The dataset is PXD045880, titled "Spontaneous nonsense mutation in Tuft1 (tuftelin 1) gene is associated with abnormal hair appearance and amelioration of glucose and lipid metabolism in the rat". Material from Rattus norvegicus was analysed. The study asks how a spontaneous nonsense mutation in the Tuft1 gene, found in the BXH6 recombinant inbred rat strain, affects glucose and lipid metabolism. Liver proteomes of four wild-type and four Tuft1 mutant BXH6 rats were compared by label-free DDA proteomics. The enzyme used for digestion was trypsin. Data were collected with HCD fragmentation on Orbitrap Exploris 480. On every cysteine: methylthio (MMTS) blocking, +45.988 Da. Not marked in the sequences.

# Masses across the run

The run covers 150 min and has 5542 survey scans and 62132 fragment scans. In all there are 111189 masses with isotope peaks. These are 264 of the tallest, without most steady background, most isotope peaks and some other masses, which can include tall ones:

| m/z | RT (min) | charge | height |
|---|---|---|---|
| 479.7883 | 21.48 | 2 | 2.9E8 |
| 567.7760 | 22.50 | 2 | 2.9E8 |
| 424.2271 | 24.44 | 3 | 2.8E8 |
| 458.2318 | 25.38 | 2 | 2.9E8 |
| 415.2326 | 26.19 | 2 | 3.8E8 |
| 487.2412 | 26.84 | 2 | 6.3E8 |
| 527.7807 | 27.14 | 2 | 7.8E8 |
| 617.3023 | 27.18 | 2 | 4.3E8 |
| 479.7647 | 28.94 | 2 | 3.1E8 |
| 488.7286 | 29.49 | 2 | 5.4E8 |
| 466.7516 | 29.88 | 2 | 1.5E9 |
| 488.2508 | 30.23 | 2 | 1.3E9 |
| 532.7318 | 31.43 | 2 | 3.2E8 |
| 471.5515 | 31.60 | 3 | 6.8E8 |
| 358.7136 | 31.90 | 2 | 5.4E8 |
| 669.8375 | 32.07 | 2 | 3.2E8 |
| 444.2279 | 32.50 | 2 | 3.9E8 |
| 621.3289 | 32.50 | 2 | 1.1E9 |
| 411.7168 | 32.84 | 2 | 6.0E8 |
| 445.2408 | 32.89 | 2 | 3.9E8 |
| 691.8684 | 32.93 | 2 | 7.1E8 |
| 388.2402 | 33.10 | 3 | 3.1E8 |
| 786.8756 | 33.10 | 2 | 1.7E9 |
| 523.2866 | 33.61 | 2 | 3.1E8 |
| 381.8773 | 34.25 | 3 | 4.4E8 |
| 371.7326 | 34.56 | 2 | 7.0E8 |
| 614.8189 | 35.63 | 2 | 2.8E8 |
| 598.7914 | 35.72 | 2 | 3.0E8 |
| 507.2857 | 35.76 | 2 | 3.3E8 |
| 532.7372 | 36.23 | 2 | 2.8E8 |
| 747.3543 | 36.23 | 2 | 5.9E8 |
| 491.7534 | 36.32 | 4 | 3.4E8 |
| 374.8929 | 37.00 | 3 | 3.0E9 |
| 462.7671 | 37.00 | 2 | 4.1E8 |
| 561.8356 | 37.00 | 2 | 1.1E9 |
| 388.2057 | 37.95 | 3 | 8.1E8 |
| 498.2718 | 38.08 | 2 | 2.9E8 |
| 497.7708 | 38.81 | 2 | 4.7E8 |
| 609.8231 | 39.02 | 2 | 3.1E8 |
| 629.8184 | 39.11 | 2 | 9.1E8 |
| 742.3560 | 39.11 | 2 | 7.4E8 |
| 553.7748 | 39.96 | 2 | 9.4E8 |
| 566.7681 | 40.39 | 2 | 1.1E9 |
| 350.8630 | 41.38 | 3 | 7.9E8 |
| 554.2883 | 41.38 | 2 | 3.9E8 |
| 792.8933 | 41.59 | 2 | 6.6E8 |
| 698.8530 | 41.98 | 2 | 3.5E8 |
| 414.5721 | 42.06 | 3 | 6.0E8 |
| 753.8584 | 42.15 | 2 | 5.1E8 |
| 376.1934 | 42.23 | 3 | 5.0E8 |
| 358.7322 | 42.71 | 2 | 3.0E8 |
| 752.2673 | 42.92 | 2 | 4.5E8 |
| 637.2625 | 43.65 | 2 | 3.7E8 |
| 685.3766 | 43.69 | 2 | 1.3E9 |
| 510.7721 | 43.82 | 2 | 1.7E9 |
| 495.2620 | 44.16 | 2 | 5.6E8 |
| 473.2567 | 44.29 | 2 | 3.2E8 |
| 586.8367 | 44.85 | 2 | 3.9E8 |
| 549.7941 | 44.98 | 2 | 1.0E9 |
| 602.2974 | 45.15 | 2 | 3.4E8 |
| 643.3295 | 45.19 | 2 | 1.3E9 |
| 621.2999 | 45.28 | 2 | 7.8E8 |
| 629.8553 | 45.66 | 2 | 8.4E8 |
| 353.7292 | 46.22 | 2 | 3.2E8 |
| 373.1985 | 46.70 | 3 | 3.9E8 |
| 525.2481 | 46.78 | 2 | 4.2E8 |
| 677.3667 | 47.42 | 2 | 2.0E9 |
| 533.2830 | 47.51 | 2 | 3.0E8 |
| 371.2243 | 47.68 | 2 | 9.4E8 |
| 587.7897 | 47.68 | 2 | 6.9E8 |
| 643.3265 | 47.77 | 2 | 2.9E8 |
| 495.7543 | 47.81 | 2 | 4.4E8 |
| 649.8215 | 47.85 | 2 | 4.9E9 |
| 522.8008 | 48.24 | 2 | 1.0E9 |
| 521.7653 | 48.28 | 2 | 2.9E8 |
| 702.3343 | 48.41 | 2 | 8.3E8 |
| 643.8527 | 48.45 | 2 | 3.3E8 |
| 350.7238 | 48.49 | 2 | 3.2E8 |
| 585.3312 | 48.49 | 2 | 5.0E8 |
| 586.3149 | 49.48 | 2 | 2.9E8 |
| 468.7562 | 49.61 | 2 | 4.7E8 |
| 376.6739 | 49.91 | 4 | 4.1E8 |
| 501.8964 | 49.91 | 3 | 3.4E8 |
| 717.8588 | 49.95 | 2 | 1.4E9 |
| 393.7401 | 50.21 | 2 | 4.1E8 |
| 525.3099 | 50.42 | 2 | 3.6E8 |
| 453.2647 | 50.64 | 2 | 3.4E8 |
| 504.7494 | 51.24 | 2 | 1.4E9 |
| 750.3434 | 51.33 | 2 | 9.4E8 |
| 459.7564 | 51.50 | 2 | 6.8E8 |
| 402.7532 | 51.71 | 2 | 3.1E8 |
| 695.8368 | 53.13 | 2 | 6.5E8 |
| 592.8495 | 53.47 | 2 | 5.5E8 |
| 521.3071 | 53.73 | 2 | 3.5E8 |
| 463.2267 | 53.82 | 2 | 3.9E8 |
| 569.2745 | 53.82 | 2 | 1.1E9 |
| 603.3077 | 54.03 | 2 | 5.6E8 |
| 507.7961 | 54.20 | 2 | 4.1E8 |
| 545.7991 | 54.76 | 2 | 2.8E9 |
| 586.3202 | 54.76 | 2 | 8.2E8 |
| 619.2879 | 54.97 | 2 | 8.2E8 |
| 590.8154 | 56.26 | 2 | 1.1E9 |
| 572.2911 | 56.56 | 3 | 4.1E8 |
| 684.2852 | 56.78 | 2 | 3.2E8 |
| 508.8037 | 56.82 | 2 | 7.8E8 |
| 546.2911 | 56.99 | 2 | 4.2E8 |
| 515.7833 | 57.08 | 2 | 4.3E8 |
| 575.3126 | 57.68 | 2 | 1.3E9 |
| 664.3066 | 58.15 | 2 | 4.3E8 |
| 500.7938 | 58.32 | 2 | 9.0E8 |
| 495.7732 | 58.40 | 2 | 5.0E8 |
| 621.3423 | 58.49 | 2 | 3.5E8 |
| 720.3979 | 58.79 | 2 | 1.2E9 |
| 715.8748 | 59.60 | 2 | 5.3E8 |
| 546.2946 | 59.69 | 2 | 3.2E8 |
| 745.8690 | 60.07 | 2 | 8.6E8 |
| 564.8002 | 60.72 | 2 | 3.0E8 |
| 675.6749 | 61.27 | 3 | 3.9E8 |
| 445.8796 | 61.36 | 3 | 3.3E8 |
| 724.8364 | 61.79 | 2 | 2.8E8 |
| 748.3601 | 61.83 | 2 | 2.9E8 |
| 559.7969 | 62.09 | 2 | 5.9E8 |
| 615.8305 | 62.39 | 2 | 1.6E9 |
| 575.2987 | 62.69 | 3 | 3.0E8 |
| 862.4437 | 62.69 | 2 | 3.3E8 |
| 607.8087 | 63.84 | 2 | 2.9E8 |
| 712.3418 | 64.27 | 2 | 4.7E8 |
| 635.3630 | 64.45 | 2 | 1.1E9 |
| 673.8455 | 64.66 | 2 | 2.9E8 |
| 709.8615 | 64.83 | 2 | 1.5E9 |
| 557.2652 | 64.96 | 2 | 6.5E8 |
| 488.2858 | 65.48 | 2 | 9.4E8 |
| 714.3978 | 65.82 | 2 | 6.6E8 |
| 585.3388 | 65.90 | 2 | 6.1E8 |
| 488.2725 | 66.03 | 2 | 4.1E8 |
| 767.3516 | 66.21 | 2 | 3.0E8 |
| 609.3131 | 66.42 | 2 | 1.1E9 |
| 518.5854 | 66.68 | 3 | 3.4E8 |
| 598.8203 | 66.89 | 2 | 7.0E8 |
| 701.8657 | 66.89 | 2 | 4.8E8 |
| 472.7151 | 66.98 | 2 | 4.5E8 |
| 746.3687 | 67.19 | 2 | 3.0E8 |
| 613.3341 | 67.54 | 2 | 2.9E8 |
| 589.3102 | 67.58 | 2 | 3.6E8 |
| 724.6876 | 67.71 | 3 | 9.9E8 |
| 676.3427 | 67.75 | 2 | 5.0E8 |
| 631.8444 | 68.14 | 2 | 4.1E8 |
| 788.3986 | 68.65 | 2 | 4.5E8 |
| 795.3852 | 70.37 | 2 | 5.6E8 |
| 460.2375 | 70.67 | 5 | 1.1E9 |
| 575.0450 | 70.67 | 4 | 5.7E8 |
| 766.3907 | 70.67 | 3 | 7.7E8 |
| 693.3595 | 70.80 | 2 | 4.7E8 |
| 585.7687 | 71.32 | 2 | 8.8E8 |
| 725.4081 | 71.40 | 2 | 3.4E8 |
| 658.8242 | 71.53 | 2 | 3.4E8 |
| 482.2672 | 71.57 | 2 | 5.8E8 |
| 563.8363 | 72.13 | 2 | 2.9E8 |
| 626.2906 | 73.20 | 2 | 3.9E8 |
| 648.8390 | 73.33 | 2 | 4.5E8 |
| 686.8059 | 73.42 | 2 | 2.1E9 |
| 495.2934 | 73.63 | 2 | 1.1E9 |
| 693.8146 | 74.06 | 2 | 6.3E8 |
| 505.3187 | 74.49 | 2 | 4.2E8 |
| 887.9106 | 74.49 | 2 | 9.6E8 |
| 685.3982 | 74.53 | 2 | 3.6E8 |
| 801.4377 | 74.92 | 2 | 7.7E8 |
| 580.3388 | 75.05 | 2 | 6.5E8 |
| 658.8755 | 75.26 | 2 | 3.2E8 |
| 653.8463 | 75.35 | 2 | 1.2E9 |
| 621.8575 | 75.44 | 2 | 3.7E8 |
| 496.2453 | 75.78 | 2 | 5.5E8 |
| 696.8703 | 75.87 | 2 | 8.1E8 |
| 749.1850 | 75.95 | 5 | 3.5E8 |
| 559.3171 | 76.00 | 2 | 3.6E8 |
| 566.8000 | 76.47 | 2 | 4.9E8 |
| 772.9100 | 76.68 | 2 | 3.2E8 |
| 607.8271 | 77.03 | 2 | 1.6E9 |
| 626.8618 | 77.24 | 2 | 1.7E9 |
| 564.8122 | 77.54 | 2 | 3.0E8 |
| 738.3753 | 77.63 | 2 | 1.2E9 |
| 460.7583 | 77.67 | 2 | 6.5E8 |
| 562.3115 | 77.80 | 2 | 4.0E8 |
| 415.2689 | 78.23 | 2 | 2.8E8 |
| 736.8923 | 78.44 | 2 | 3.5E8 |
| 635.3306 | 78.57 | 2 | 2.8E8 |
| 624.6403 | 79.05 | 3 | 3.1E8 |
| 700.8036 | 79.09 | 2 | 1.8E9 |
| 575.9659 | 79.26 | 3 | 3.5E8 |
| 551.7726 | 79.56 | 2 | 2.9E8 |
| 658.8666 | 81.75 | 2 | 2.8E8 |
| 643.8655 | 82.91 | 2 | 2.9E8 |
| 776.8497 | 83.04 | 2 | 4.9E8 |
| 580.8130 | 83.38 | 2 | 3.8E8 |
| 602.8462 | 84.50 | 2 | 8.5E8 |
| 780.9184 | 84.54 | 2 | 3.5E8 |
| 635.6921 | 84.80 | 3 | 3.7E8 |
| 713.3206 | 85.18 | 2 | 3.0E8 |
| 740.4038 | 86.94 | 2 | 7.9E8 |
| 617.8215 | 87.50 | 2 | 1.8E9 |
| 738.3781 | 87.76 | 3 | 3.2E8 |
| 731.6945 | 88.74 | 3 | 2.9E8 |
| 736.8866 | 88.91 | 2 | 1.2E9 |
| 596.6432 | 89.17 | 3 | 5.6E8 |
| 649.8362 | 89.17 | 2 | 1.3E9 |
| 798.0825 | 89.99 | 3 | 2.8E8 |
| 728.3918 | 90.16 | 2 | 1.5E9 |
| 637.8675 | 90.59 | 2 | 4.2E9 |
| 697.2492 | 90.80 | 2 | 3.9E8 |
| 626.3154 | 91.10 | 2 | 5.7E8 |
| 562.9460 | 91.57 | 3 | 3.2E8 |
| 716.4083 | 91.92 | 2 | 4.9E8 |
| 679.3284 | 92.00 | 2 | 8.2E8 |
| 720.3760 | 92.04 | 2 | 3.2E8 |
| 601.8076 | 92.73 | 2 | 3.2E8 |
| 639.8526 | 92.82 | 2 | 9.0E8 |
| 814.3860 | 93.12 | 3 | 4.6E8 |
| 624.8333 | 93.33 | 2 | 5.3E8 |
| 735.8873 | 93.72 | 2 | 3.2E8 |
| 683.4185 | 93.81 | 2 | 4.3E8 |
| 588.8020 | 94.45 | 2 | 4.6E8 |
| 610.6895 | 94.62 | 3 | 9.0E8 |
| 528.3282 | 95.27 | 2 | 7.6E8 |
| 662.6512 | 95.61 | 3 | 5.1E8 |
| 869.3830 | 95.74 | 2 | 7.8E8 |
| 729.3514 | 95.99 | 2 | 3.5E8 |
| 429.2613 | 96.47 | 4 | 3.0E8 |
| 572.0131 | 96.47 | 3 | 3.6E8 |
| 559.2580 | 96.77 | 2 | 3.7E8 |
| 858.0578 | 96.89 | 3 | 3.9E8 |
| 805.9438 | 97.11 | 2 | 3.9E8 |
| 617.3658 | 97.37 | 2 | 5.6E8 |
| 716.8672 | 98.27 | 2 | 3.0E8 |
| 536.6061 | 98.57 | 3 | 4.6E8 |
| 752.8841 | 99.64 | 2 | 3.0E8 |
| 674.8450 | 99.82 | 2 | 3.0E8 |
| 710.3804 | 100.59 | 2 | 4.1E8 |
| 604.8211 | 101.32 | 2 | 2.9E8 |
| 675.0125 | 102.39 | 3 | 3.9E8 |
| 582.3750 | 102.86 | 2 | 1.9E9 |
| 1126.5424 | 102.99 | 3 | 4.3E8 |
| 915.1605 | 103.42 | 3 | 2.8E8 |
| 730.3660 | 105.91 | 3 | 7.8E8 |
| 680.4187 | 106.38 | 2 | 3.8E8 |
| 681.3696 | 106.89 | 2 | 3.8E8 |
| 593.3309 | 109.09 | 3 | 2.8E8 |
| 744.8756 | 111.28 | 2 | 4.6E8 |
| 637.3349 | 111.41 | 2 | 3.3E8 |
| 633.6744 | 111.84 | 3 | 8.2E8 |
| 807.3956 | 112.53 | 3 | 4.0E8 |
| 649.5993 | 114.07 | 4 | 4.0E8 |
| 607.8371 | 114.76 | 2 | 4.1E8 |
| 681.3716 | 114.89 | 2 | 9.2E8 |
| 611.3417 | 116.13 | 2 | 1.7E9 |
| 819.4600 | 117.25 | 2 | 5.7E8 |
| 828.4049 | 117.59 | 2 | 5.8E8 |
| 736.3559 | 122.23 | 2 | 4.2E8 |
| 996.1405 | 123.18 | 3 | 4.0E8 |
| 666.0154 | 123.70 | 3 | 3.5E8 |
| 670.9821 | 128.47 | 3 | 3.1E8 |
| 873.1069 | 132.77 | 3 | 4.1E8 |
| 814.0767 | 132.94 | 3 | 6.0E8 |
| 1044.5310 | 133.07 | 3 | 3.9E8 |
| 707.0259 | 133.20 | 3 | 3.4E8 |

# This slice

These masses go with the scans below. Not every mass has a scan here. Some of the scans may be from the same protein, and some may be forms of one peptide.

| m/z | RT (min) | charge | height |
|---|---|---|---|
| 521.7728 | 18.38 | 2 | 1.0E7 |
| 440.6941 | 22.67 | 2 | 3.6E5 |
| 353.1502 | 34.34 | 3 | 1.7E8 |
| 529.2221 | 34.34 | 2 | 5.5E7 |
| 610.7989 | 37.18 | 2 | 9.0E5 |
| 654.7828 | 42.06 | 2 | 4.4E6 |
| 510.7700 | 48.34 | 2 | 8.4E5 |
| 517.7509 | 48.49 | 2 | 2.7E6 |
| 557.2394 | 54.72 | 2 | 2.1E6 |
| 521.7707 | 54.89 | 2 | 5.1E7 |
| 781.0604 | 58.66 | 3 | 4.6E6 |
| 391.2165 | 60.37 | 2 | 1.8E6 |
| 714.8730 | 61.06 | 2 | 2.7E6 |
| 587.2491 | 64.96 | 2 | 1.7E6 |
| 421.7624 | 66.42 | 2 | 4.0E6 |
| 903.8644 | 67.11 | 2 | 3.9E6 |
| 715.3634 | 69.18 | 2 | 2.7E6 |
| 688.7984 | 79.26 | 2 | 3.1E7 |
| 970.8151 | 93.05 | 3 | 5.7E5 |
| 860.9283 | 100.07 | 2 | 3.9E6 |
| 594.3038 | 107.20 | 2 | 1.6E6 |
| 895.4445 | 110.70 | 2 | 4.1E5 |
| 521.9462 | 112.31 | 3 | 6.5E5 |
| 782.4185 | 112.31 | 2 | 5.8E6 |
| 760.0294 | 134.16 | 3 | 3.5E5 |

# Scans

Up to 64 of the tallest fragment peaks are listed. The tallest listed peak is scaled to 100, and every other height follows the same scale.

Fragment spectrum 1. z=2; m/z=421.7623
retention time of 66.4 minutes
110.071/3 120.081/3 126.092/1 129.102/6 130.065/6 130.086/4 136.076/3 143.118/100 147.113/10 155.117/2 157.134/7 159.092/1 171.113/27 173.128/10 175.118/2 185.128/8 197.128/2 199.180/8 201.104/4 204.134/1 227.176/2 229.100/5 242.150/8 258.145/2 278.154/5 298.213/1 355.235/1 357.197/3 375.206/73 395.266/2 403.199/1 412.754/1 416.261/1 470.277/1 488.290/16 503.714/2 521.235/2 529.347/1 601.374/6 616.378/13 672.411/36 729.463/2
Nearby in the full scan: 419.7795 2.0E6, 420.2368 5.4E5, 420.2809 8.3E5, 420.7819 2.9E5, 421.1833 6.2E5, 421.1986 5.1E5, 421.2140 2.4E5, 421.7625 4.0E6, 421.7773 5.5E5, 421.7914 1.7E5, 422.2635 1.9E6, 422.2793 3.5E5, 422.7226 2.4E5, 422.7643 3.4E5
Marked peaks: 147.113: y1, 278.154: y2, 375.206: y3, 488.290: y4, 601.374: y5, 672.411: y6, 171.113: b2, 242.150: b3, 355.235: b4, 129.102: y1-H2O, 130.086: y1-NH3, 357.197: y3-H2O, 470.277: y4-H2O, 143.118: a2, 412.754: precursor-H2O^2, 157.134: int IA-CO, 185.128: int IA, 199.180: int II-CO, 201.104: int PM-CO, 227.176: int II, 229.100: int PM, 298.213: int IAI, 395.266: int AIIP
Sequence: GIAIIPMK
Chance of being right: 0.99
Source protein: Aldehyde oxidase 3 (Aox3, Q5QE80)

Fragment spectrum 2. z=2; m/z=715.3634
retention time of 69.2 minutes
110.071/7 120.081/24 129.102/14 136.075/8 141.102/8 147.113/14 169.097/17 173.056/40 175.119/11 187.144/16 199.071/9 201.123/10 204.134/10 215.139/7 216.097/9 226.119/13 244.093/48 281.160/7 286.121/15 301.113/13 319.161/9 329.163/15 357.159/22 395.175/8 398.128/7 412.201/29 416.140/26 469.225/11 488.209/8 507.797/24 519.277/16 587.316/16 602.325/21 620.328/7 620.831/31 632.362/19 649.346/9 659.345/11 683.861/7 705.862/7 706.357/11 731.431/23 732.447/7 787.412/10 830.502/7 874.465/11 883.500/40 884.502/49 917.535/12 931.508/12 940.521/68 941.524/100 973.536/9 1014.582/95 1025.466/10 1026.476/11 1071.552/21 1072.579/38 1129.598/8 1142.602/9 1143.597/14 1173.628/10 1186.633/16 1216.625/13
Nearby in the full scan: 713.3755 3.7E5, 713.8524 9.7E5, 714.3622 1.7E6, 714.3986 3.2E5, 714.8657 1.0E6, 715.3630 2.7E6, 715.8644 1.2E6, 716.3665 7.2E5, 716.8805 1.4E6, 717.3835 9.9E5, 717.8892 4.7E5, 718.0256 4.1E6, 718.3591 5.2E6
Marked peaks: 147.113: y1, 204.134: y2, 319.161: y3, 519.277: y5, 632.362: y6, 731.431: y7, 830.502: y8, 917.535: y9, 1014.582: y10, 507.797: y10^2, 1186.633: y12, 173.056: b2, 244.093: b3, 301.113: b4, 416.140: b5, 129.102: y1-H2O, 620.328: y13-H2O^2, 620.831: y13-NH3^2, 398.128: b5-H2O, 216.097: a3, 706.357: precursor-H2O^2
Sequence: DGAGDPSVVLTVDGK
Chance of being right: 0.99
Source protein: Coagulation factor XII (F12, D3ZTE0)
Apparently also in the isolation window: MGPAMGPALGAGIER (2+), giving 175.119: y1, 286.121: b3, 357.159: b4, 602.325: y6, 883.500: y9, 940.521: y10, 1142.602: y12

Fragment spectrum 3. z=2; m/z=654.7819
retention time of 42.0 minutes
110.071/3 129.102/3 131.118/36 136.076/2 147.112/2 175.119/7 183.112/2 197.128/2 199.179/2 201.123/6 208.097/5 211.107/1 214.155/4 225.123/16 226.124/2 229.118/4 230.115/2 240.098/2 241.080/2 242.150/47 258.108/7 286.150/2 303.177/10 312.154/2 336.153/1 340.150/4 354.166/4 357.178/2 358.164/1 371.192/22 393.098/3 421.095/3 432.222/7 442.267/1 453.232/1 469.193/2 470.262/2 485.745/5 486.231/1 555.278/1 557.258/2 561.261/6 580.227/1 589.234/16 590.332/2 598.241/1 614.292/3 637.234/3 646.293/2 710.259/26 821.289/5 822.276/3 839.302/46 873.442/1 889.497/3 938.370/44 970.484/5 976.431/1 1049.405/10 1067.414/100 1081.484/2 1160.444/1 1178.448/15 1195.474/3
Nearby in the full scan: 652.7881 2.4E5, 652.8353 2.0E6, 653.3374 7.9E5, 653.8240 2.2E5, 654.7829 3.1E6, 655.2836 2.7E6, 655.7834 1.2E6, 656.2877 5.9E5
Marked peaks: 175.119: y1, 303.177: y2, 432.222: y3, 561.261: y4, 710.259: y5, 839.302: y6, 938.370: y7, 1067.414: y8, 1195.474: y9, 598.241: y9^2, 242.150: b2, 371.192: b3, 470.262: b4, 286.150: y2-NH3, 821.289: y6-H2O, 822.276: y6-NH3, 1049.405: y8-H2O, 1178.448: y9-NH3, 589.234: y9-H2O^2, 225.123: b2-NH3, 354.166: b3-NH3, 453.232: b4-NH3, 214.155: a2, 442.267: a4, 201.123: int EV-CO, 211.107: int EV-H2O, 229.118: int EV, 230.115: int QE-CO, 240.098: int QE-H2O, 258.108: int QE, 357.178: int QEV
Sequence: LQEVECEEQR
Chance of being right: 0.99
Source protein: Sorting nexin-1 (Snx1, Q99N27)

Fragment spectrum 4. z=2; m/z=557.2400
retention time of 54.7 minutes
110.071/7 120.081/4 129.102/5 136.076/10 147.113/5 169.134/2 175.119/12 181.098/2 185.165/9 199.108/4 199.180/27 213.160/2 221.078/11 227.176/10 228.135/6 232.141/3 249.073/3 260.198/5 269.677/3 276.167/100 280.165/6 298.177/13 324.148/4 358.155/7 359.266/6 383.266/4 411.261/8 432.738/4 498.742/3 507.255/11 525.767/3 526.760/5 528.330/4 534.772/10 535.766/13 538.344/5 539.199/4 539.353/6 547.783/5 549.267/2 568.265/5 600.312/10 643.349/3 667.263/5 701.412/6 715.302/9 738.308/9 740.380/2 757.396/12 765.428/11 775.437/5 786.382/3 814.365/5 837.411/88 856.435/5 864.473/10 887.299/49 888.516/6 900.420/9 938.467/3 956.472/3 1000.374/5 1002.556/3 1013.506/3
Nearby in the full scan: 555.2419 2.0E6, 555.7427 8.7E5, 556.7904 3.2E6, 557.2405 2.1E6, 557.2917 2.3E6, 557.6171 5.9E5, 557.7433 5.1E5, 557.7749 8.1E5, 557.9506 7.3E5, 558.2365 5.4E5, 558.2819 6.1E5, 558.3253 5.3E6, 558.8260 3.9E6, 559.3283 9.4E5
Marked peaks: 175.119: y1, 539.199: y4, 667.263: y5, 738.308: y6, 887.299: y7, 1000.374: y8, 227.176: b2, 358.155: b3-H2O, 199.180: a2
Sequence: IICAQQCSR
Chance of being right: 0.99
Source protein: Receptor protein-tyrosine kinase (Egfr, A0ABK0LZB0)

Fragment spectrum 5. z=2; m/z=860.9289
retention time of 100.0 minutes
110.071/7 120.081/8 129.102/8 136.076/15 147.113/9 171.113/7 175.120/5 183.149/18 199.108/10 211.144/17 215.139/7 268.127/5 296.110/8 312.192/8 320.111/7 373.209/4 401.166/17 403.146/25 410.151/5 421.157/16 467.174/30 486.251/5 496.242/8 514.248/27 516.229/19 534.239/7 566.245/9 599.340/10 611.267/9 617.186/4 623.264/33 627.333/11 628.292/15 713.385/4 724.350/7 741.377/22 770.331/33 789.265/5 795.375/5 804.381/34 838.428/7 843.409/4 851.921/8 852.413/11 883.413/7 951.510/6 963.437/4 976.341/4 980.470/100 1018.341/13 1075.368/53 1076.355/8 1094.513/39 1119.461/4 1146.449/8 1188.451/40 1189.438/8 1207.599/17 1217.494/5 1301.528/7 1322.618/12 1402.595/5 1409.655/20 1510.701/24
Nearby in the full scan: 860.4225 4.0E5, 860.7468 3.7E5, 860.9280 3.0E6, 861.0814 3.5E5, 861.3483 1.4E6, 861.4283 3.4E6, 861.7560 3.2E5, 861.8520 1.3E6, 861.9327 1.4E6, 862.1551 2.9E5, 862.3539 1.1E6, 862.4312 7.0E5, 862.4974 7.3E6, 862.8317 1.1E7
Marked peaks: 147.113: y1, 296.110: y2, 410.151: y3, 467.174: y4, 566.245: y5, 623.264: y6, 770.331: y7, 883.413: y8, 980.470: y9, 1094.513: y10, 1207.599: y11, 1322.618: y12, 1409.655: y13, 1510.701: y14, 804.381: y15^2, 211.144: b2, 312.192: b3, 514.248: b5, 627.333: b6, 741.377: b7, 838.428: b8, 951.510: b9, 129.102: y1-H2O, 963.437: y9-NH3, 795.375: y15-H2O^2, 496.242: b5-H2O, 724.350: b7-NH3, 183.149: a2, 599.340: a6, 713.385: a7, 851.921: precursor-H2O^2, 852.413: precursor-NH3^2, 171.113: int PT-CO, 199.108: int PT, 401.166: int PTSD, 628.292: int PTSDLN, 120.081: F immonium
Sequence: LPTSDLNPIFGVGNCK
Chance of being right: 0.99
Source protein: Aldehyde oxidase 3 (Aox3, Q5QE80)
Apparently also in the isolation window: GCITIIGGGDTATCCAK (2+), giving 320.111: b3, 421.157: b4, 534.239: b5, 617.186: y5, 1018.341: y10, 1075.368: y11, 1188.451: y12, 1301.528: y13

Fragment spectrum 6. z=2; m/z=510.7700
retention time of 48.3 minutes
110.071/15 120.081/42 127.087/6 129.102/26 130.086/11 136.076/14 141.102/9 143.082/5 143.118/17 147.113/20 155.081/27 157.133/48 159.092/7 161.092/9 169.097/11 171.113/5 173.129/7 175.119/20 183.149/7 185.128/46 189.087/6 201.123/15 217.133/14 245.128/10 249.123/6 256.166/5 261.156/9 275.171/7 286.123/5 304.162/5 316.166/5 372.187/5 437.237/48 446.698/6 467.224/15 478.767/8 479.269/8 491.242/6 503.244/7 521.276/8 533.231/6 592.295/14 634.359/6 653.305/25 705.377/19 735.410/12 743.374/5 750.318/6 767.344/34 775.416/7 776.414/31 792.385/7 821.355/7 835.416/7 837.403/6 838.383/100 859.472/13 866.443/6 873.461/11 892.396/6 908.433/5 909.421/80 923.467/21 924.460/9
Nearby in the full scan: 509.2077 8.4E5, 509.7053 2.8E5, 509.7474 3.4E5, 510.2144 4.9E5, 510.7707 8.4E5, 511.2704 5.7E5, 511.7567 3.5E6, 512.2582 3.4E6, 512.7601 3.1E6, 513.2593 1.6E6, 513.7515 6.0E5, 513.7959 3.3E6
Marked peaks: 147.113: y1, 275.171: y2, 491.242: y4, 592.295: y5, 705.377: y6, 776.414: y7, 873.461: y8, 437.237: y8^2, 245.128: b2, 316.166: b3, 129.102: y1-H2O, 130.086: y1-NH3, 217.133: a2, 120.081: F immonium
Sequence: FPALTSEQK
Chance of being right: 0.99
Source protein: Fructose-bisphosphate aldolase B (Aldob, P00884)

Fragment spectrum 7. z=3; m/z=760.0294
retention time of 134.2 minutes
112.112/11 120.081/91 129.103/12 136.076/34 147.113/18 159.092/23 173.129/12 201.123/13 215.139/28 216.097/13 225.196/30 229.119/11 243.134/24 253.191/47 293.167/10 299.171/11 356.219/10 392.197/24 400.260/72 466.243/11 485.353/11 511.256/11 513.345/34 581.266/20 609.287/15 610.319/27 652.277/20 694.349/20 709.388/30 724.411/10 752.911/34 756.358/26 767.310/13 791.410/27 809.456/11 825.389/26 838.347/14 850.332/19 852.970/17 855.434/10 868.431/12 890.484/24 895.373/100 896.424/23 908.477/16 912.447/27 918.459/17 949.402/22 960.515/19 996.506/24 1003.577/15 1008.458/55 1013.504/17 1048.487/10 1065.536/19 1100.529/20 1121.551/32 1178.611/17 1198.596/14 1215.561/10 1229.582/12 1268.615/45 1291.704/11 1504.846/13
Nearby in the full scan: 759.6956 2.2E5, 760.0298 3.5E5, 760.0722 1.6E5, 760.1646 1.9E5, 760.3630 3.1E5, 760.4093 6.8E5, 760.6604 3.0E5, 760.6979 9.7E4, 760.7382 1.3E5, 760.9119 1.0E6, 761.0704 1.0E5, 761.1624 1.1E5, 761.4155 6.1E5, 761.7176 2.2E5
Marked peaks: 466.243: y3, 581.266: y4, 694.349: y5, 825.389: y6, 896.424: y7, 136.076: Y immonium
Sequence: TGMVLLCGEITSMAMIDYQR
Chance of being right: 0.90
Source protein: S-adenosylmethionine synthase isoform type-1 (Mat1a, P13444)

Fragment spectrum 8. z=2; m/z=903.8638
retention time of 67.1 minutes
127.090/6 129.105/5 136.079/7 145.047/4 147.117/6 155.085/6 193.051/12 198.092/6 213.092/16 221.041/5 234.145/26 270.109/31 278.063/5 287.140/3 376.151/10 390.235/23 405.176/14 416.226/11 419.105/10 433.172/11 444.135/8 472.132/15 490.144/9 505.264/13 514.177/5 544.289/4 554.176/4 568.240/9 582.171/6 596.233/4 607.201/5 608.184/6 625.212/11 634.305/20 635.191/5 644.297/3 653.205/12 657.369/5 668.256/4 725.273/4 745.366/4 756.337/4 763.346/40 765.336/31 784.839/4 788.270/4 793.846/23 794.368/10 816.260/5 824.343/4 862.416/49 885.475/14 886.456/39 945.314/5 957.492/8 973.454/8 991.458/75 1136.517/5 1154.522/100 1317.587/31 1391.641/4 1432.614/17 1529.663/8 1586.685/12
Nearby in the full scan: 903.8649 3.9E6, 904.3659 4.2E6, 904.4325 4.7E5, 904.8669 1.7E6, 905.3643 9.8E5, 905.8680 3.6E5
Marked peaks: 234.145: y2, 390.235: y4, 505.264: y5, 634.305: y6, 763.346: y7, 862.416: y8, 991.458: y9, 1154.522: y10, 1317.587: y11, 1432.614: y12, 1529.663: y13, 765.336: y13^2, 1586.685: y14, 793.846: y14^2, 221.041: b2, 278.063: b3, 490.144: b5, 653.205: b6, 945.314: b8, 973.454: y9-H2O, 1136.517: y10-H2O, 756.337: y13-H2O^2, 784.839: y14-H2O^2, 472.132: b5-H2O, 635.191: b6-H2O, 625.212: a6, 270.109: int GPD, 376.151: int PDY, 419.105: int CGPD, 433.172: int GPDY, 668.256: int PDYYE
Sequence: ACGPDYYEVEEDGVSK
Chance of being right: 0.99
Source protein: Receptor protein-tyrosine kinase (Egfr, A0ABK0LZB0)

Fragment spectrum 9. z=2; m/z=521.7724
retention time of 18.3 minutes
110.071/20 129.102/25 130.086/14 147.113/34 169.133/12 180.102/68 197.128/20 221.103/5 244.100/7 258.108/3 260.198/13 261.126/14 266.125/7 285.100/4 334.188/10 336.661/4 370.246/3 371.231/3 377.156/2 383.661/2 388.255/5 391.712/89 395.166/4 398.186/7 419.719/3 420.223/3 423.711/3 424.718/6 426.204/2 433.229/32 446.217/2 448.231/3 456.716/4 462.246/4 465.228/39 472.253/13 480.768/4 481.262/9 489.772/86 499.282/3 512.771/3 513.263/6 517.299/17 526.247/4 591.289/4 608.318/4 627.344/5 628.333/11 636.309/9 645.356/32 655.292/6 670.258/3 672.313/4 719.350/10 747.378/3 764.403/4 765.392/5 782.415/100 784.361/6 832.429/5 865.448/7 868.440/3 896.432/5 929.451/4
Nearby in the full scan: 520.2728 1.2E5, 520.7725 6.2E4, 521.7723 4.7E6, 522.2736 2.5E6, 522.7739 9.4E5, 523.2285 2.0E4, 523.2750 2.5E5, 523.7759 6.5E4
Marked peaks: 147.113: y1, 260.198: y2, 388.255: y3, 517.299: y4, 645.356: y5, 782.415: y6, 391.712: y6^2, 929.451: y7, 465.228: y7^2, 261.126: b2, 398.186: b3, 526.247: b4, 655.292: b5, 896.432: b7, 129.102: y1-H2O, 130.086: y1-NH3, 370.246: y3-H2O, 371.231: y3-NH3, 499.282: y4-H2O, 627.344: y5-H2O, 628.333: y5-NH3, 764.403: y6-H2O, 765.392: y6-NH3, 865.448: y7-CH4SO, 433.229: y7-CH4SO^2, 456.716: y7-NH3^2, 197.128: b2-CH4SO, 334.188: b3-CH4SO, 462.246: b4-CH4SO, 591.289: b5-CH4SO, 719.350: b6-CH4SO, 383.661: b6-NH3^2, 832.429: b7-CH4SO, 868.440: a7, 489.772: precursor-CH4SO^2, 512.771: precursor-H2O^2, 513.263: precursor-NH3^2, 258.108: int QE, 266.125: int HQ, 285.100: int M[Oxidation]H, 377.156: int HQE-H2O, 395.166: int HQE, 110.071: H immonium
Sequence: LM[Oxidation]HQEQLK
Chance of being right: 0.99
Source protein: a variant or close relative of 3-hydroxyanthranilate 3,4-dioxygenase (Haao, P46953)

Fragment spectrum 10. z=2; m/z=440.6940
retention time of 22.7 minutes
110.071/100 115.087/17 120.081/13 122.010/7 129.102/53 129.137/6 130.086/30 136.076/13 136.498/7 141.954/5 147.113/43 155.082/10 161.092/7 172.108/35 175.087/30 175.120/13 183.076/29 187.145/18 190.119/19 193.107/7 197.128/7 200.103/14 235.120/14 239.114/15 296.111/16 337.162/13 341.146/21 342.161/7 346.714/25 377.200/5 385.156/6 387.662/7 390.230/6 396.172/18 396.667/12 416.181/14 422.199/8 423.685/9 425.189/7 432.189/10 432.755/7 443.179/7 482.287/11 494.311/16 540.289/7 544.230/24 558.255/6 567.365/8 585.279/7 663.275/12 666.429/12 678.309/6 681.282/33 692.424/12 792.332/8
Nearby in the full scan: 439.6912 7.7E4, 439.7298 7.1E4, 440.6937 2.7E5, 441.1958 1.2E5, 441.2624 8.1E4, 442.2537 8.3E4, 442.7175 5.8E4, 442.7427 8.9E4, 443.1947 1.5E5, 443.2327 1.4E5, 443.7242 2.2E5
Marked peaks: 147.113: y1, 296.111: y2, 443.179: y3, 544.230: y4, 681.282: y5, 341.146: y5^2, 200.103: b2, 337.162: b3, 585.279: b5, 129.102: y1-H2O, 130.086: y1-NH3, 663.275: y5-H2O, 396.172: y6-H2O^2, 396.667: y6-NH3^2, 183.076: b2-NH3, 172.108: a2, 239.114: int HT, 110.071: H immonium, 120.081: F immonium
Sequence: AQHTFCK
Chance of being right: 0.99
Source protein: Centromere protein V (Cenpv, D4A9A3)

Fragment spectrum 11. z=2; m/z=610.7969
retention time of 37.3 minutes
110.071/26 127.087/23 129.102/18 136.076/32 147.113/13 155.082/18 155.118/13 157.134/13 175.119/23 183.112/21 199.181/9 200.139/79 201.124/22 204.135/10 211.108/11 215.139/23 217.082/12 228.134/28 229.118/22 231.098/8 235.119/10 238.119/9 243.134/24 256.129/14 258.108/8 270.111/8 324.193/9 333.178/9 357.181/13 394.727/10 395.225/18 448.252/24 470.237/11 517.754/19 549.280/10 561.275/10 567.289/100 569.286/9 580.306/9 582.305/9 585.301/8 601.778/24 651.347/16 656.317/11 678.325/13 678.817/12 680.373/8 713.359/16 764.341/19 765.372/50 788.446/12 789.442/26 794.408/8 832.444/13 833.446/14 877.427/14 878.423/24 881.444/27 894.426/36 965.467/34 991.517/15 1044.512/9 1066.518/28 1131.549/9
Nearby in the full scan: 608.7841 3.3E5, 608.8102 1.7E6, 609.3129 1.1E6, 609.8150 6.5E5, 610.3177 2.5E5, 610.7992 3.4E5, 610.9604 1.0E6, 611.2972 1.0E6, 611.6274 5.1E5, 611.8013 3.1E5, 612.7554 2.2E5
Marked peaks: 175.119: y1, 580.306: y4, 651.347: y5, 894.426: y7, 965.467: y8, 1066.518: y9, 155.082: b2, 256.129: b3, 238.119: b3-H2O, 127.087: a2, 228.134: a3, 136.076: Y immonium
Sequence: GPTAENAEYLR
Chance of being right: 0.99
Source protein: Receptor protein-tyrosine kinase (Egfr, A0ABK0LZB0)

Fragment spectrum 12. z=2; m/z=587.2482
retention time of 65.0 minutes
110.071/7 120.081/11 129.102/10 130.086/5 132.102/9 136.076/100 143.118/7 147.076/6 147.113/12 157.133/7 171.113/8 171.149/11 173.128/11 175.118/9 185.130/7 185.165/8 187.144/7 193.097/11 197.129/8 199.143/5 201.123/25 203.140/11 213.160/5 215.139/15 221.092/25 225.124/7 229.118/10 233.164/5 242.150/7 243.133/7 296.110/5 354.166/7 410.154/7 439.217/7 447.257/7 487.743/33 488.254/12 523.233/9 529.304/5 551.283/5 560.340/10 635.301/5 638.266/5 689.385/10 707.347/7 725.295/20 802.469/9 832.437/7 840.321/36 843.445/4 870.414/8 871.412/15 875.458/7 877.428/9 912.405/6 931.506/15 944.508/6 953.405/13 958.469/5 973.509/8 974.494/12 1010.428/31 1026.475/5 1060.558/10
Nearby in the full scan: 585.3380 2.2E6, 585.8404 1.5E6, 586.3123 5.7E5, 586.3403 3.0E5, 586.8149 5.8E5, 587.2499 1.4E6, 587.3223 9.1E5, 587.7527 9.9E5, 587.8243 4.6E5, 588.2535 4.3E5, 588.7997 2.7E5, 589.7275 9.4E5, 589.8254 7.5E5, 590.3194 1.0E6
Marked peaks: 147.113: y1, 296.110: y2, 410.154: y3, 523.233: y4, 638.266: y5, 725.295: y6, 840.321: y7, 953.405: y8, 1010.428: y9, 221.092: b2, 129.102: y1-H2O, 130.086: y1-NH3, 193.097: a2, 136.076: Y immonium
Sequence: YGLDSDLNCK
Chance of being right: 0.99
Source protein: Alpha-2 antiplasmin (Serpinf1, Q68G45)

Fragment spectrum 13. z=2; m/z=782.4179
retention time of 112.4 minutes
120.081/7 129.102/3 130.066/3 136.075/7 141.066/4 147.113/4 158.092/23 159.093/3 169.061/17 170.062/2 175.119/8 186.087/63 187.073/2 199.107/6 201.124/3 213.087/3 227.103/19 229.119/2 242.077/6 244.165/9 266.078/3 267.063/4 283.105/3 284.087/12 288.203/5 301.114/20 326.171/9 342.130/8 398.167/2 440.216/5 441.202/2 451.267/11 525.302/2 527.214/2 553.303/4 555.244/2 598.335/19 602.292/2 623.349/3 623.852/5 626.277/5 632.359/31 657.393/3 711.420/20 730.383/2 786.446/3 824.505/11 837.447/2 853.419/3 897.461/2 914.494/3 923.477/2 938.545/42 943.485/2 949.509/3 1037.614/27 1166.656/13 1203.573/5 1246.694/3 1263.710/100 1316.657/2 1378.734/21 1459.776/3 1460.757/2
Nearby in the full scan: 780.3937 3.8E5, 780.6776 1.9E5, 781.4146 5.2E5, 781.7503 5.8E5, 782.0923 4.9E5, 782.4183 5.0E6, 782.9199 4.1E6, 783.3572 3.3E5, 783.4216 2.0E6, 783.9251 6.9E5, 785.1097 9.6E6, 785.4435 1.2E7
Marked peaks: 175.119: y1, 288.203: y2, 451.267: y3, 598.335: y4, 711.420: y5, 824.505: y6, 938.545: y7, 1037.614: y8, 1166.656: y9, 1263.710: y10, 632.359: y10^2, 1378.734: y11, 186.087: b2, 301.114: b3, 398.167: b4, 527.214: b5, 626.277: b6, 1246.694: y10-NH3, 623.349: y10-H2O^2, 623.852: y10-NH3^2, 169.061: b2-NH3, 283.105: b3-H2O, 284.087: b3-NH3, 158.092: a2, 187.073: int AD, 199.107: int PE-CO, 201.124: int EV-CO, 213.087: int DP, 227.103: int PE, 229.119: int EV, 326.171: int PEV, 342.130: int DPE, 440.216: int PEVN, 120.081: F immonium, 136.075: Y immonium, 170.062: b2-NH3 13C
Sequence: NADPEVNLLFYLR
Chance of being right: 0.99
Source protein: Aldehyde oxidase 3 (Aox3, Q5QE80)

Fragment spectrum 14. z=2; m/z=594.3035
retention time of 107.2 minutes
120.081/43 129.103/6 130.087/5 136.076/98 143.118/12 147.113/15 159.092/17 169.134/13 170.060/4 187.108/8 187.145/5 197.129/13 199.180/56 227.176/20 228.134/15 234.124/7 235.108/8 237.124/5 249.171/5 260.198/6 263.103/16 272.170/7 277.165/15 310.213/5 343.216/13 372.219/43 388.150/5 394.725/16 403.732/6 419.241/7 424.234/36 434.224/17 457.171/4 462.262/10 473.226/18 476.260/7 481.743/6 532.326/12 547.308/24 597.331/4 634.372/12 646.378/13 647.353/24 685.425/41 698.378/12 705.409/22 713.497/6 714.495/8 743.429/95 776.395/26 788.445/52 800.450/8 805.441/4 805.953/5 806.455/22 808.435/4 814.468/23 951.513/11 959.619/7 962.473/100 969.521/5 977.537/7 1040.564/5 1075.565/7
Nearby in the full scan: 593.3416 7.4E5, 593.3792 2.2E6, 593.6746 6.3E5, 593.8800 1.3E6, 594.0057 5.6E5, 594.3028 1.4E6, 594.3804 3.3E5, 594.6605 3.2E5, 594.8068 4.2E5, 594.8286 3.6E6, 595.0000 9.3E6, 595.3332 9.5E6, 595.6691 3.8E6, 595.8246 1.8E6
Marked peaks: 147.113: y1, 260.198: y2, 685.425: y6, 343.216: y6^2, 800.450: y7, 388.150: b3, 129.103: y1-H2O, 130.087: y1-NH3, 120.081: F immonium
Sequence: [Gln->pyro-Glu]-QEFDPTNLIK
Chance of being right: 0.90
Source protein: Aldehyde oxidase 3 (Aox3, Q5QE80)
Apparently also in the isolation window: IIWEDIFPR (2+), giving 227.176: b2, 272.170: y2, 419.241: y3, 532.326: y4, 647.353: y5, 776.395: y6, 962.473: y7, 1075.565: y8

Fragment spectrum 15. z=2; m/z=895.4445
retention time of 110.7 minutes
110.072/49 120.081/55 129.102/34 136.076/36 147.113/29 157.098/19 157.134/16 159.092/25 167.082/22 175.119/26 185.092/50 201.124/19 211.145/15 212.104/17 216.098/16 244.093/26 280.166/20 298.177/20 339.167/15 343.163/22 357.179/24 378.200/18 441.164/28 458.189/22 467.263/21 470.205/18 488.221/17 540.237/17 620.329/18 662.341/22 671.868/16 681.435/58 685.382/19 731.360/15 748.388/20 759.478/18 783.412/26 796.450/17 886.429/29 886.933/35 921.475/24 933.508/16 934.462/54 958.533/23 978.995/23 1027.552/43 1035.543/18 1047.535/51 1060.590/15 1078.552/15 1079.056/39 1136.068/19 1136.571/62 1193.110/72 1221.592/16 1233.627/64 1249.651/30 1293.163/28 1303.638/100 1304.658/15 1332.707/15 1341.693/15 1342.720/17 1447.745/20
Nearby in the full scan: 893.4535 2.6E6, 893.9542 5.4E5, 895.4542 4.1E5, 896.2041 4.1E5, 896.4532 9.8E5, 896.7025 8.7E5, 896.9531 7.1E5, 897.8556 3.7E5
Marked peaks: 147.113: y1, 378.200: y4, 620.329: y6, 748.388: y7, 934.462: y8, 1047.535: y9, 1233.627: y10, 1332.707: y11, 1447.745: y12, 244.093: b2, 343.163: b3, 458.189: b4, 129.102: y1-H2O, 731.360: y7-NH3, 441.164: b4-NH3, 540.237: b5-NH3, 216.098: a2, 886.429: precursor-H2O^2, 886.933: precursor-NH3^2, 159.092: W immonium
Sequence: QDVDVWLWQLEGSSK
Chance of being right: 0.99
Source protein: 3-hydroxyanthranilate 3,4-dioxygenase (Haao, P46953)

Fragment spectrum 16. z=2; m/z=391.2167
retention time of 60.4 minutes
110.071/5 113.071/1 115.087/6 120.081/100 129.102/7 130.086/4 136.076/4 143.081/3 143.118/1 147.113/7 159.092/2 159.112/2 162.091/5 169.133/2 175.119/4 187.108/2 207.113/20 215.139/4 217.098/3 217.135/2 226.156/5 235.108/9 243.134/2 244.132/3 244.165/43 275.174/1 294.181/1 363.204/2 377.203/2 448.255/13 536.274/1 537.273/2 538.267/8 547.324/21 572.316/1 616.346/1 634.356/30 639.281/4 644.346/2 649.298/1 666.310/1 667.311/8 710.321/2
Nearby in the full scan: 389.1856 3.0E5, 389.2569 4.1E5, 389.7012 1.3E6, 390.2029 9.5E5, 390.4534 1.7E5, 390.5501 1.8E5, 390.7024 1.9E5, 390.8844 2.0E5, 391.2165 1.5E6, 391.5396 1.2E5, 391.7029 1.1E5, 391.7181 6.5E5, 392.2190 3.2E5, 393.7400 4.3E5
Marked peaks: 147.113: y1, 244.165: y2, 448.255: y4, 547.324: y5, 634.356: y6, 235.108: b2, 538.267: b5, 129.102: y1-H2O, 130.086: y1-NH3, 226.156: y2-H2O, 616.346: y6-H2O, 217.098: b2-H2O, 207.113: a2, 159.112: int SV-CO, 187.108: int SV, 120.081: F immonium
Sequence: FSVGFPK
Chance of being right: 0.80
Source protein: Aldehyde oxidase 3 (Aox3, Q5QE80), if the peptide is right

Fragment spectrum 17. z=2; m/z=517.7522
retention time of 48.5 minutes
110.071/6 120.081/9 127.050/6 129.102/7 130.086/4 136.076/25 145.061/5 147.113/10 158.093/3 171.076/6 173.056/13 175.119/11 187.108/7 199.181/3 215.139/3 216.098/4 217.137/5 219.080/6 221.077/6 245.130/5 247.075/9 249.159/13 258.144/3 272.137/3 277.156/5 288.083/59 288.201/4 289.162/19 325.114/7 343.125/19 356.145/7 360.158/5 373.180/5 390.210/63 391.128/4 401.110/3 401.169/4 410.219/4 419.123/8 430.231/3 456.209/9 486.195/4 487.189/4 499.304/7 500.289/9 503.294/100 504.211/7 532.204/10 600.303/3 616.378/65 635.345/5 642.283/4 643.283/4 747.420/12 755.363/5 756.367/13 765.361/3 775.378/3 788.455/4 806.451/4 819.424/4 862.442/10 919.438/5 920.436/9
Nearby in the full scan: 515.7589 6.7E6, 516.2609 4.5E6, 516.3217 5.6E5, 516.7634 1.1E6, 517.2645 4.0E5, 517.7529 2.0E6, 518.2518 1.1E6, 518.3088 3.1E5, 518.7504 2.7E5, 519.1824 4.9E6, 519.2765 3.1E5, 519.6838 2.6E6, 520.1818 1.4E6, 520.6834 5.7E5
Marked peaks: 175.119: y1, 289.162: y3, 390.210: y4, 503.294: y5, 616.378: y6, 747.420: y7, 862.442: y8, 173.056: b2, 288.083: b3, 419.123: b4, 532.204: b5, 158.093: y1-NH3, 272.137: y3-NH3, 373.180: y4-NH3, 401.110: b4-H2O, 145.061: a2, 391.128: a4, 504.211: a5, 215.139: int IT, 216.098: int TGG, 217.137: int ML-CO, 219.080: int DM-CO, 245.130: int ML, 247.075: int DM, 360.158: int DML
Sequence: GDDMLITGGR
Chance of being right: 0.99
Source protein: Aldehyde oxidase 3 (Aox3, Q5QE80)

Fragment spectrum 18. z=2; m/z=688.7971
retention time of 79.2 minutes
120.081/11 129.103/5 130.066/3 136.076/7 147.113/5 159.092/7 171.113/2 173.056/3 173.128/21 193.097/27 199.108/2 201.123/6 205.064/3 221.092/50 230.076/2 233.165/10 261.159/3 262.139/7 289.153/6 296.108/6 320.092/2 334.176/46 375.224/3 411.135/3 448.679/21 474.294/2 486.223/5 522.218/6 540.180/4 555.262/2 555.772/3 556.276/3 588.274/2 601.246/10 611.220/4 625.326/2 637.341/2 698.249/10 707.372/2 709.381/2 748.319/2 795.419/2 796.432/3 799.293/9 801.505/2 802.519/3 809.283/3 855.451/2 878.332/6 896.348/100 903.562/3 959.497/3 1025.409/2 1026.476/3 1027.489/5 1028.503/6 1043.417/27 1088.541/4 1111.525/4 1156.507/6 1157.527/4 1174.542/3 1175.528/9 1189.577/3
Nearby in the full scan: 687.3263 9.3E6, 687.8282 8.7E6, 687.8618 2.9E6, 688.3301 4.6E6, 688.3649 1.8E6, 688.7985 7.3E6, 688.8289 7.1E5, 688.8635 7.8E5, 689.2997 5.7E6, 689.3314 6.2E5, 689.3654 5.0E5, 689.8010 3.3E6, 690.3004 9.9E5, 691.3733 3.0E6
Marked peaks: 147.113: y1, 296.108: y2, 411.135: y3, 540.180: y4, 611.220: y5, 698.249: y6, 799.293: y7, 896.348: y8, 448.679: y8^2, 1043.417: y9, 522.218: y9^2, 1156.507: y10, 221.092: b2, 334.176: b3, 129.103: y1-H2O, 878.332: y8-H2O, 1025.409: y9-H2O, 193.097: a2, 171.113: int PT-CO, 199.108: int PT, 233.165: int LF-CO, 261.159: int LF, 486.223: int PTSAE, 601.246: int PTSAED, 120.081: F immonium, 136.076: Y immonium
Sequence: GYLFPTSAEDCK
Chance of being right: 0.99
Source protein: 7-dehydrocholesterol reductase (Dhcr7, Q9Z2Z8)

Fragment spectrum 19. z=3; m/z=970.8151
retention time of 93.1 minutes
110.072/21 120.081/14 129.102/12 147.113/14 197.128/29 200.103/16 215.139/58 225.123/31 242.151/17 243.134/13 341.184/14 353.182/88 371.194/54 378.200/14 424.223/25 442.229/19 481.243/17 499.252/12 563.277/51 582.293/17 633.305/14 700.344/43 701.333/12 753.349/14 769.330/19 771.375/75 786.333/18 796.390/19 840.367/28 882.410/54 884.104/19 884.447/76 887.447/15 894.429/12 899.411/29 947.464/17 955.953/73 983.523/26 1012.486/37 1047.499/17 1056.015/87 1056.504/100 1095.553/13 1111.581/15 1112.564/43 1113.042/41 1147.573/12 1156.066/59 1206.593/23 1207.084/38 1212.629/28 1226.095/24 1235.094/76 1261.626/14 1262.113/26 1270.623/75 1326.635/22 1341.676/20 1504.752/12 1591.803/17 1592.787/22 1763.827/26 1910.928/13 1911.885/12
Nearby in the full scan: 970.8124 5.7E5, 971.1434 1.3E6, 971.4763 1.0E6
Marked peaks: 147.113: y1, 378.200: y4, 563.277: y6, 700.344: y7, 771.375: y8, 884.447: y9, 983.523: y10, 1111.581: y11, 1212.629: y12, 1341.676: y13, 1504.752: y14, 796.390: y15^2, 1763.827: y17, 882.410: y17^2, 955.953: y18^2, 1012.486: y19^2, 1056.015: y20^2, 1112.564: y21^2, 1156.066: y22^2, 1206.593: y23^2, 1235.094: y24^2, 1270.623: y25^2, 243.134: b2, 371.194: b3, 442.229: b4, 499.252: b5, 887.447: b9, 129.102: y1-H2O, 1047.499: y20-NH3^2, 1147.573: y22-NH3^2, 1226.095: y24-H2O^2, 1261.626: y25-H2O^2, 1262.113: y25-NH3^2, 225.123: b2-H2O, 353.182: b3-H2O, 424.223: b4-H2O, 481.243: b5-H2O, 582.293: b6-H2O, 215.139: a2, 200.103: int QA, 242.151: int LQ, 110.072: H immonium, 120.081: F immonium
Sequence: ELQAGTSLSLFGDSYETQVIAHGQGSSK
Chance of being right: 0.99
Source protein: 3-hydroxyanthranilate 3,4-dioxygenase (Haao, P46953)

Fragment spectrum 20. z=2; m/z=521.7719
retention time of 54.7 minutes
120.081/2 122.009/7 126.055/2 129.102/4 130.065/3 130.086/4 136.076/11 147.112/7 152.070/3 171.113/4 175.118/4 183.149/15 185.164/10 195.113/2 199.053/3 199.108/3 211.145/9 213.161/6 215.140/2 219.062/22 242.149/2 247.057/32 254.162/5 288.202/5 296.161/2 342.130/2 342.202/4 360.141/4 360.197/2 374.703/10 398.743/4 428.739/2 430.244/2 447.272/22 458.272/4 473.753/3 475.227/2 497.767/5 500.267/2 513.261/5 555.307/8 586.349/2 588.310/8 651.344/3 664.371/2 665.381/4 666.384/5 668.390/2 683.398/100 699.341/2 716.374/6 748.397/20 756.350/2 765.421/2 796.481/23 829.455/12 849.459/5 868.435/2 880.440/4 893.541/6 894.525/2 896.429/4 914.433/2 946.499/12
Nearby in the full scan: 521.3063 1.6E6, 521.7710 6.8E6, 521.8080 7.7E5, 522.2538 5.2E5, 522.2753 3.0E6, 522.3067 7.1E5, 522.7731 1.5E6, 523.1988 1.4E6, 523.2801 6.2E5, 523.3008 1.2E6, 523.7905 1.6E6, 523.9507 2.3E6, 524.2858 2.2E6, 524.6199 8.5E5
Marked peaks: 147.112: y1, 430.244: y3, 586.349: y4, 683.398: y5, 342.202: y5^2, 796.481: y6, 398.743: y6^2, 893.541: y7, 447.272: y7^2, 247.057: b2, 360.141: b3, 896.429: b7, 129.102: y1-H2O, 130.086: y1-NH3, 342.130: b3-H2O, 122.009: a1, 219.062: a2, 868.435: a7, 513.261: precursor-NH3^2, 183.149: int PL-CO, 211.145: int PL, 254.162: int PR
Sequence: CPLPRPWK
Chance of being right: 0.99
Source protein: Fructose-bisphosphate aldolase B (Aldob, P00884)

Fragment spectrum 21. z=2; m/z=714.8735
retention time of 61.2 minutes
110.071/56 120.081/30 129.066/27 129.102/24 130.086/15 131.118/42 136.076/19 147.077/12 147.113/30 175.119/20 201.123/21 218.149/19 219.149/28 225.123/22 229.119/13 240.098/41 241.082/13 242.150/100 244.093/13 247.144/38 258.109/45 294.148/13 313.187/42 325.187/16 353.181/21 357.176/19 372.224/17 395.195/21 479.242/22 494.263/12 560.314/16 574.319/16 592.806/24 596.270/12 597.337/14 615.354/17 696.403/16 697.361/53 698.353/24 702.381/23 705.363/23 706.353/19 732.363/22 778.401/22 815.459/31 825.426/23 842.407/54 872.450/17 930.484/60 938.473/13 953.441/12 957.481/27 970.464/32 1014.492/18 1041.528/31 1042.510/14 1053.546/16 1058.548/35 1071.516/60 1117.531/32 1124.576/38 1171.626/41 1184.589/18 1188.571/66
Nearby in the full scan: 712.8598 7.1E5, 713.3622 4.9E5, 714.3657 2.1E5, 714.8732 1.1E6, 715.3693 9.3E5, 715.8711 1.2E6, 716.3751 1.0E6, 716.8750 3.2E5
Marked peaks: 147.113: y1, 218.149: y2, 574.319: y5, 702.381: y6, 815.459: y7, 930.484: y8, 1058.548: y9, 1171.626: y10, 258.109: b2, 970.464: b8, 129.102: y1-H2O, 130.086: y1-NH3, 201.123: y2-NH3, 1041.528: y9-NH3, 240.098: b2-H2O, 241.082: b2-NH3, 353.181: b3-H2O, 596.270: b5-H2O, 706.353: precursor-NH3^2, 313.187: int QIA, 357.176: int LQD
Sequence: EQLQDLQDQIAK
Chance of being right: 0.99
Source protein: Golgin subfamily A member 5 (Golga5, Q3ZU82)
Apparently also in the isolation window: FVIGGPQGDAGVTGR (2+), giving 175.119: y1, 247.144: b2, 560.314: y6, 732.363: y8, 957.481: y10, 1014.492: y11, 1071.516: y12

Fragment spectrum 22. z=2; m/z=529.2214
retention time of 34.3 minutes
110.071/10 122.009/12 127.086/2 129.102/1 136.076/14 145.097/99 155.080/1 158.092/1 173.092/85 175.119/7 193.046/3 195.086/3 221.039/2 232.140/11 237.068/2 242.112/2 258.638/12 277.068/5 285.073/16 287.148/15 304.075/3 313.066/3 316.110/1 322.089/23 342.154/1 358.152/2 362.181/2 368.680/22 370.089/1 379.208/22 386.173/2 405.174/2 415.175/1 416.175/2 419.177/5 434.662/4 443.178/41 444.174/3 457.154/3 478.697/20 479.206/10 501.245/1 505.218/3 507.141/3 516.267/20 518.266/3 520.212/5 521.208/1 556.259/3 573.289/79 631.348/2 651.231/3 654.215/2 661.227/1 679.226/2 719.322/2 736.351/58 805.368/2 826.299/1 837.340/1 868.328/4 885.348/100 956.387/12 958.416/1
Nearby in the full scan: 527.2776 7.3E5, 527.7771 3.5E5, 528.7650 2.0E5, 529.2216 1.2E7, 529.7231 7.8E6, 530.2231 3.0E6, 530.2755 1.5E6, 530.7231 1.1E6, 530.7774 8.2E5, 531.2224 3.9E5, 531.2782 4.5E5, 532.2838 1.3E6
Marked peaks: 175.119: y1, 232.140: y2, 379.208: y3, 516.267: y4, 258.638: y4^2, 573.289: y5, 287.148: y5^2, 736.351: y6, 368.680: y6^2, 885.348: y7, 443.178: y7^2, 956.387: y8, 478.697: y8^2, 173.092: b2, 322.089: b3, 679.226: b6, 826.299: b7, 158.092: y1-NH3, 362.181: y3-NH3, 556.259: y5-NH3, 719.322: y6-NH3, 868.328: y7-NH3, 434.662: y7-NH3^2, 155.080: b2-H2O, 304.075: b3-H2O, 661.227: b6-H2O, 145.097: a2, 520.212: precursor-H2O^2, 193.046: int AC-CO, 195.086: int GH, 221.039: int AC, 285.073: int CY-CO, 313.066: int CY, 342.154: int GHF, 358.152: int YGH, 370.089: int CYG, 505.218: int YGHF, 110.071: H immonium, 136.076: Y immonium
Sequence: TACYGHFGR
Chance of being right: 0.99
Source protein: S-adenosylmethionine synthase isoform type-1 (Mat1a, P13444)

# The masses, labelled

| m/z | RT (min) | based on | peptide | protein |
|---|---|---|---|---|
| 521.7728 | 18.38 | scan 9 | LM[Oxidation]HQEQLK | a variant or close relative of Haao |
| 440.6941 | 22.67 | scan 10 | AQHTFCK | Cenpv |
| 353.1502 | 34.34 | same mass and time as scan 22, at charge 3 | TACYGHFGR | Mat1a |
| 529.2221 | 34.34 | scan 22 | TACYGHFGR | Mat1a |
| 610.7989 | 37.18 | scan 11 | GPTAENAEYLR | Egfr |
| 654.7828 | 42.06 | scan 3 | LQEVECEEQR | Snx1 |
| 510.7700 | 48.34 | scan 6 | FPALTSEQK | Aldob |
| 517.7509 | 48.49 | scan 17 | GDDMLITGGR | Aox3 |
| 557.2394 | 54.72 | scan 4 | IICAQQCSR | Egfr |
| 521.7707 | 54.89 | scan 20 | CPLPRPWK | Aldob |
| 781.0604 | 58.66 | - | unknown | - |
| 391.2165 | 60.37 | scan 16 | FSVGFPK (uncertain) | Aox3, if the peptide is right |
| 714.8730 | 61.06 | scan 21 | EQLQDLQDQIAK | Golga5 |
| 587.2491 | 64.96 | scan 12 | YGLDSDLNCK | Serpinf1 |
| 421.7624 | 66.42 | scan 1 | GIAIIPMK | Aox3 |
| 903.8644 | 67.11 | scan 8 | ACGPDYYEVEEDGVSK | Egfr |
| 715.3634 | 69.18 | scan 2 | DGAGDPSVVLTVDGK | F12 |
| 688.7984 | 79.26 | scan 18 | GYLFPTSAEDCK | Dhcr7 |
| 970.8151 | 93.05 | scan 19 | ELQAGTSLSLFGDSYETQVIAHGQGSSK | Haao |
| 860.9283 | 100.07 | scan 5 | LPTSDLNPIFGVGNCK | Aox3 |
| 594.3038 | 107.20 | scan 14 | [Gln->pyro-Glu]-QEFDPTNLIK | Aox3 |
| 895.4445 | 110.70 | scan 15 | QDVDVWLWQLEGSSK | Haao |
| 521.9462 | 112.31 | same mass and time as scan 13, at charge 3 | NADPEVNLLFYLR | Aox3 |
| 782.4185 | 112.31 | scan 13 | NADPEVNLLFYLR | Aox3 |
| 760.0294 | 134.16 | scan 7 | TGMVLLCGEITSMAMIDYQR | Mat1a |

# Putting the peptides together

- Scans 1, 5, 13, 14 and 17: 5 peptides of Aldehyde oxidase 3 (Aox3, Q5QE80). These scans cover residues 23-35, 363-378, 834-843, 961-970 and 1001-1008 of its 1334 residues. Scan 16 may belong here too.
- Scans 4, 8 and 11: 3 peptides of Receptor protein-tyrosine kinase (Egfr, A0ABK0LZB0). These scans cover residues 218-226, 315-330 and 1193-1203 of its 1214 residues.
- Scans 6 and 20: 2 peptides of Fructose-bisphosphate aldolase B (Aldob, P00884). These scans cover residues 5-13 and 290-297 of its 364 residues.
- Scans 7 and 22: 2 peptides of S-adenosylmethionine synthase isoform type-1 (Mat1a, P13444). These scans cover residues 63-82 and 376-384 of its 397 residues.
- Scans 9, 15 and 19: 3 peptides of 3-hydroxyanthranilate 3,4-dioxygenase (Haao, P46953) or of its close relatives.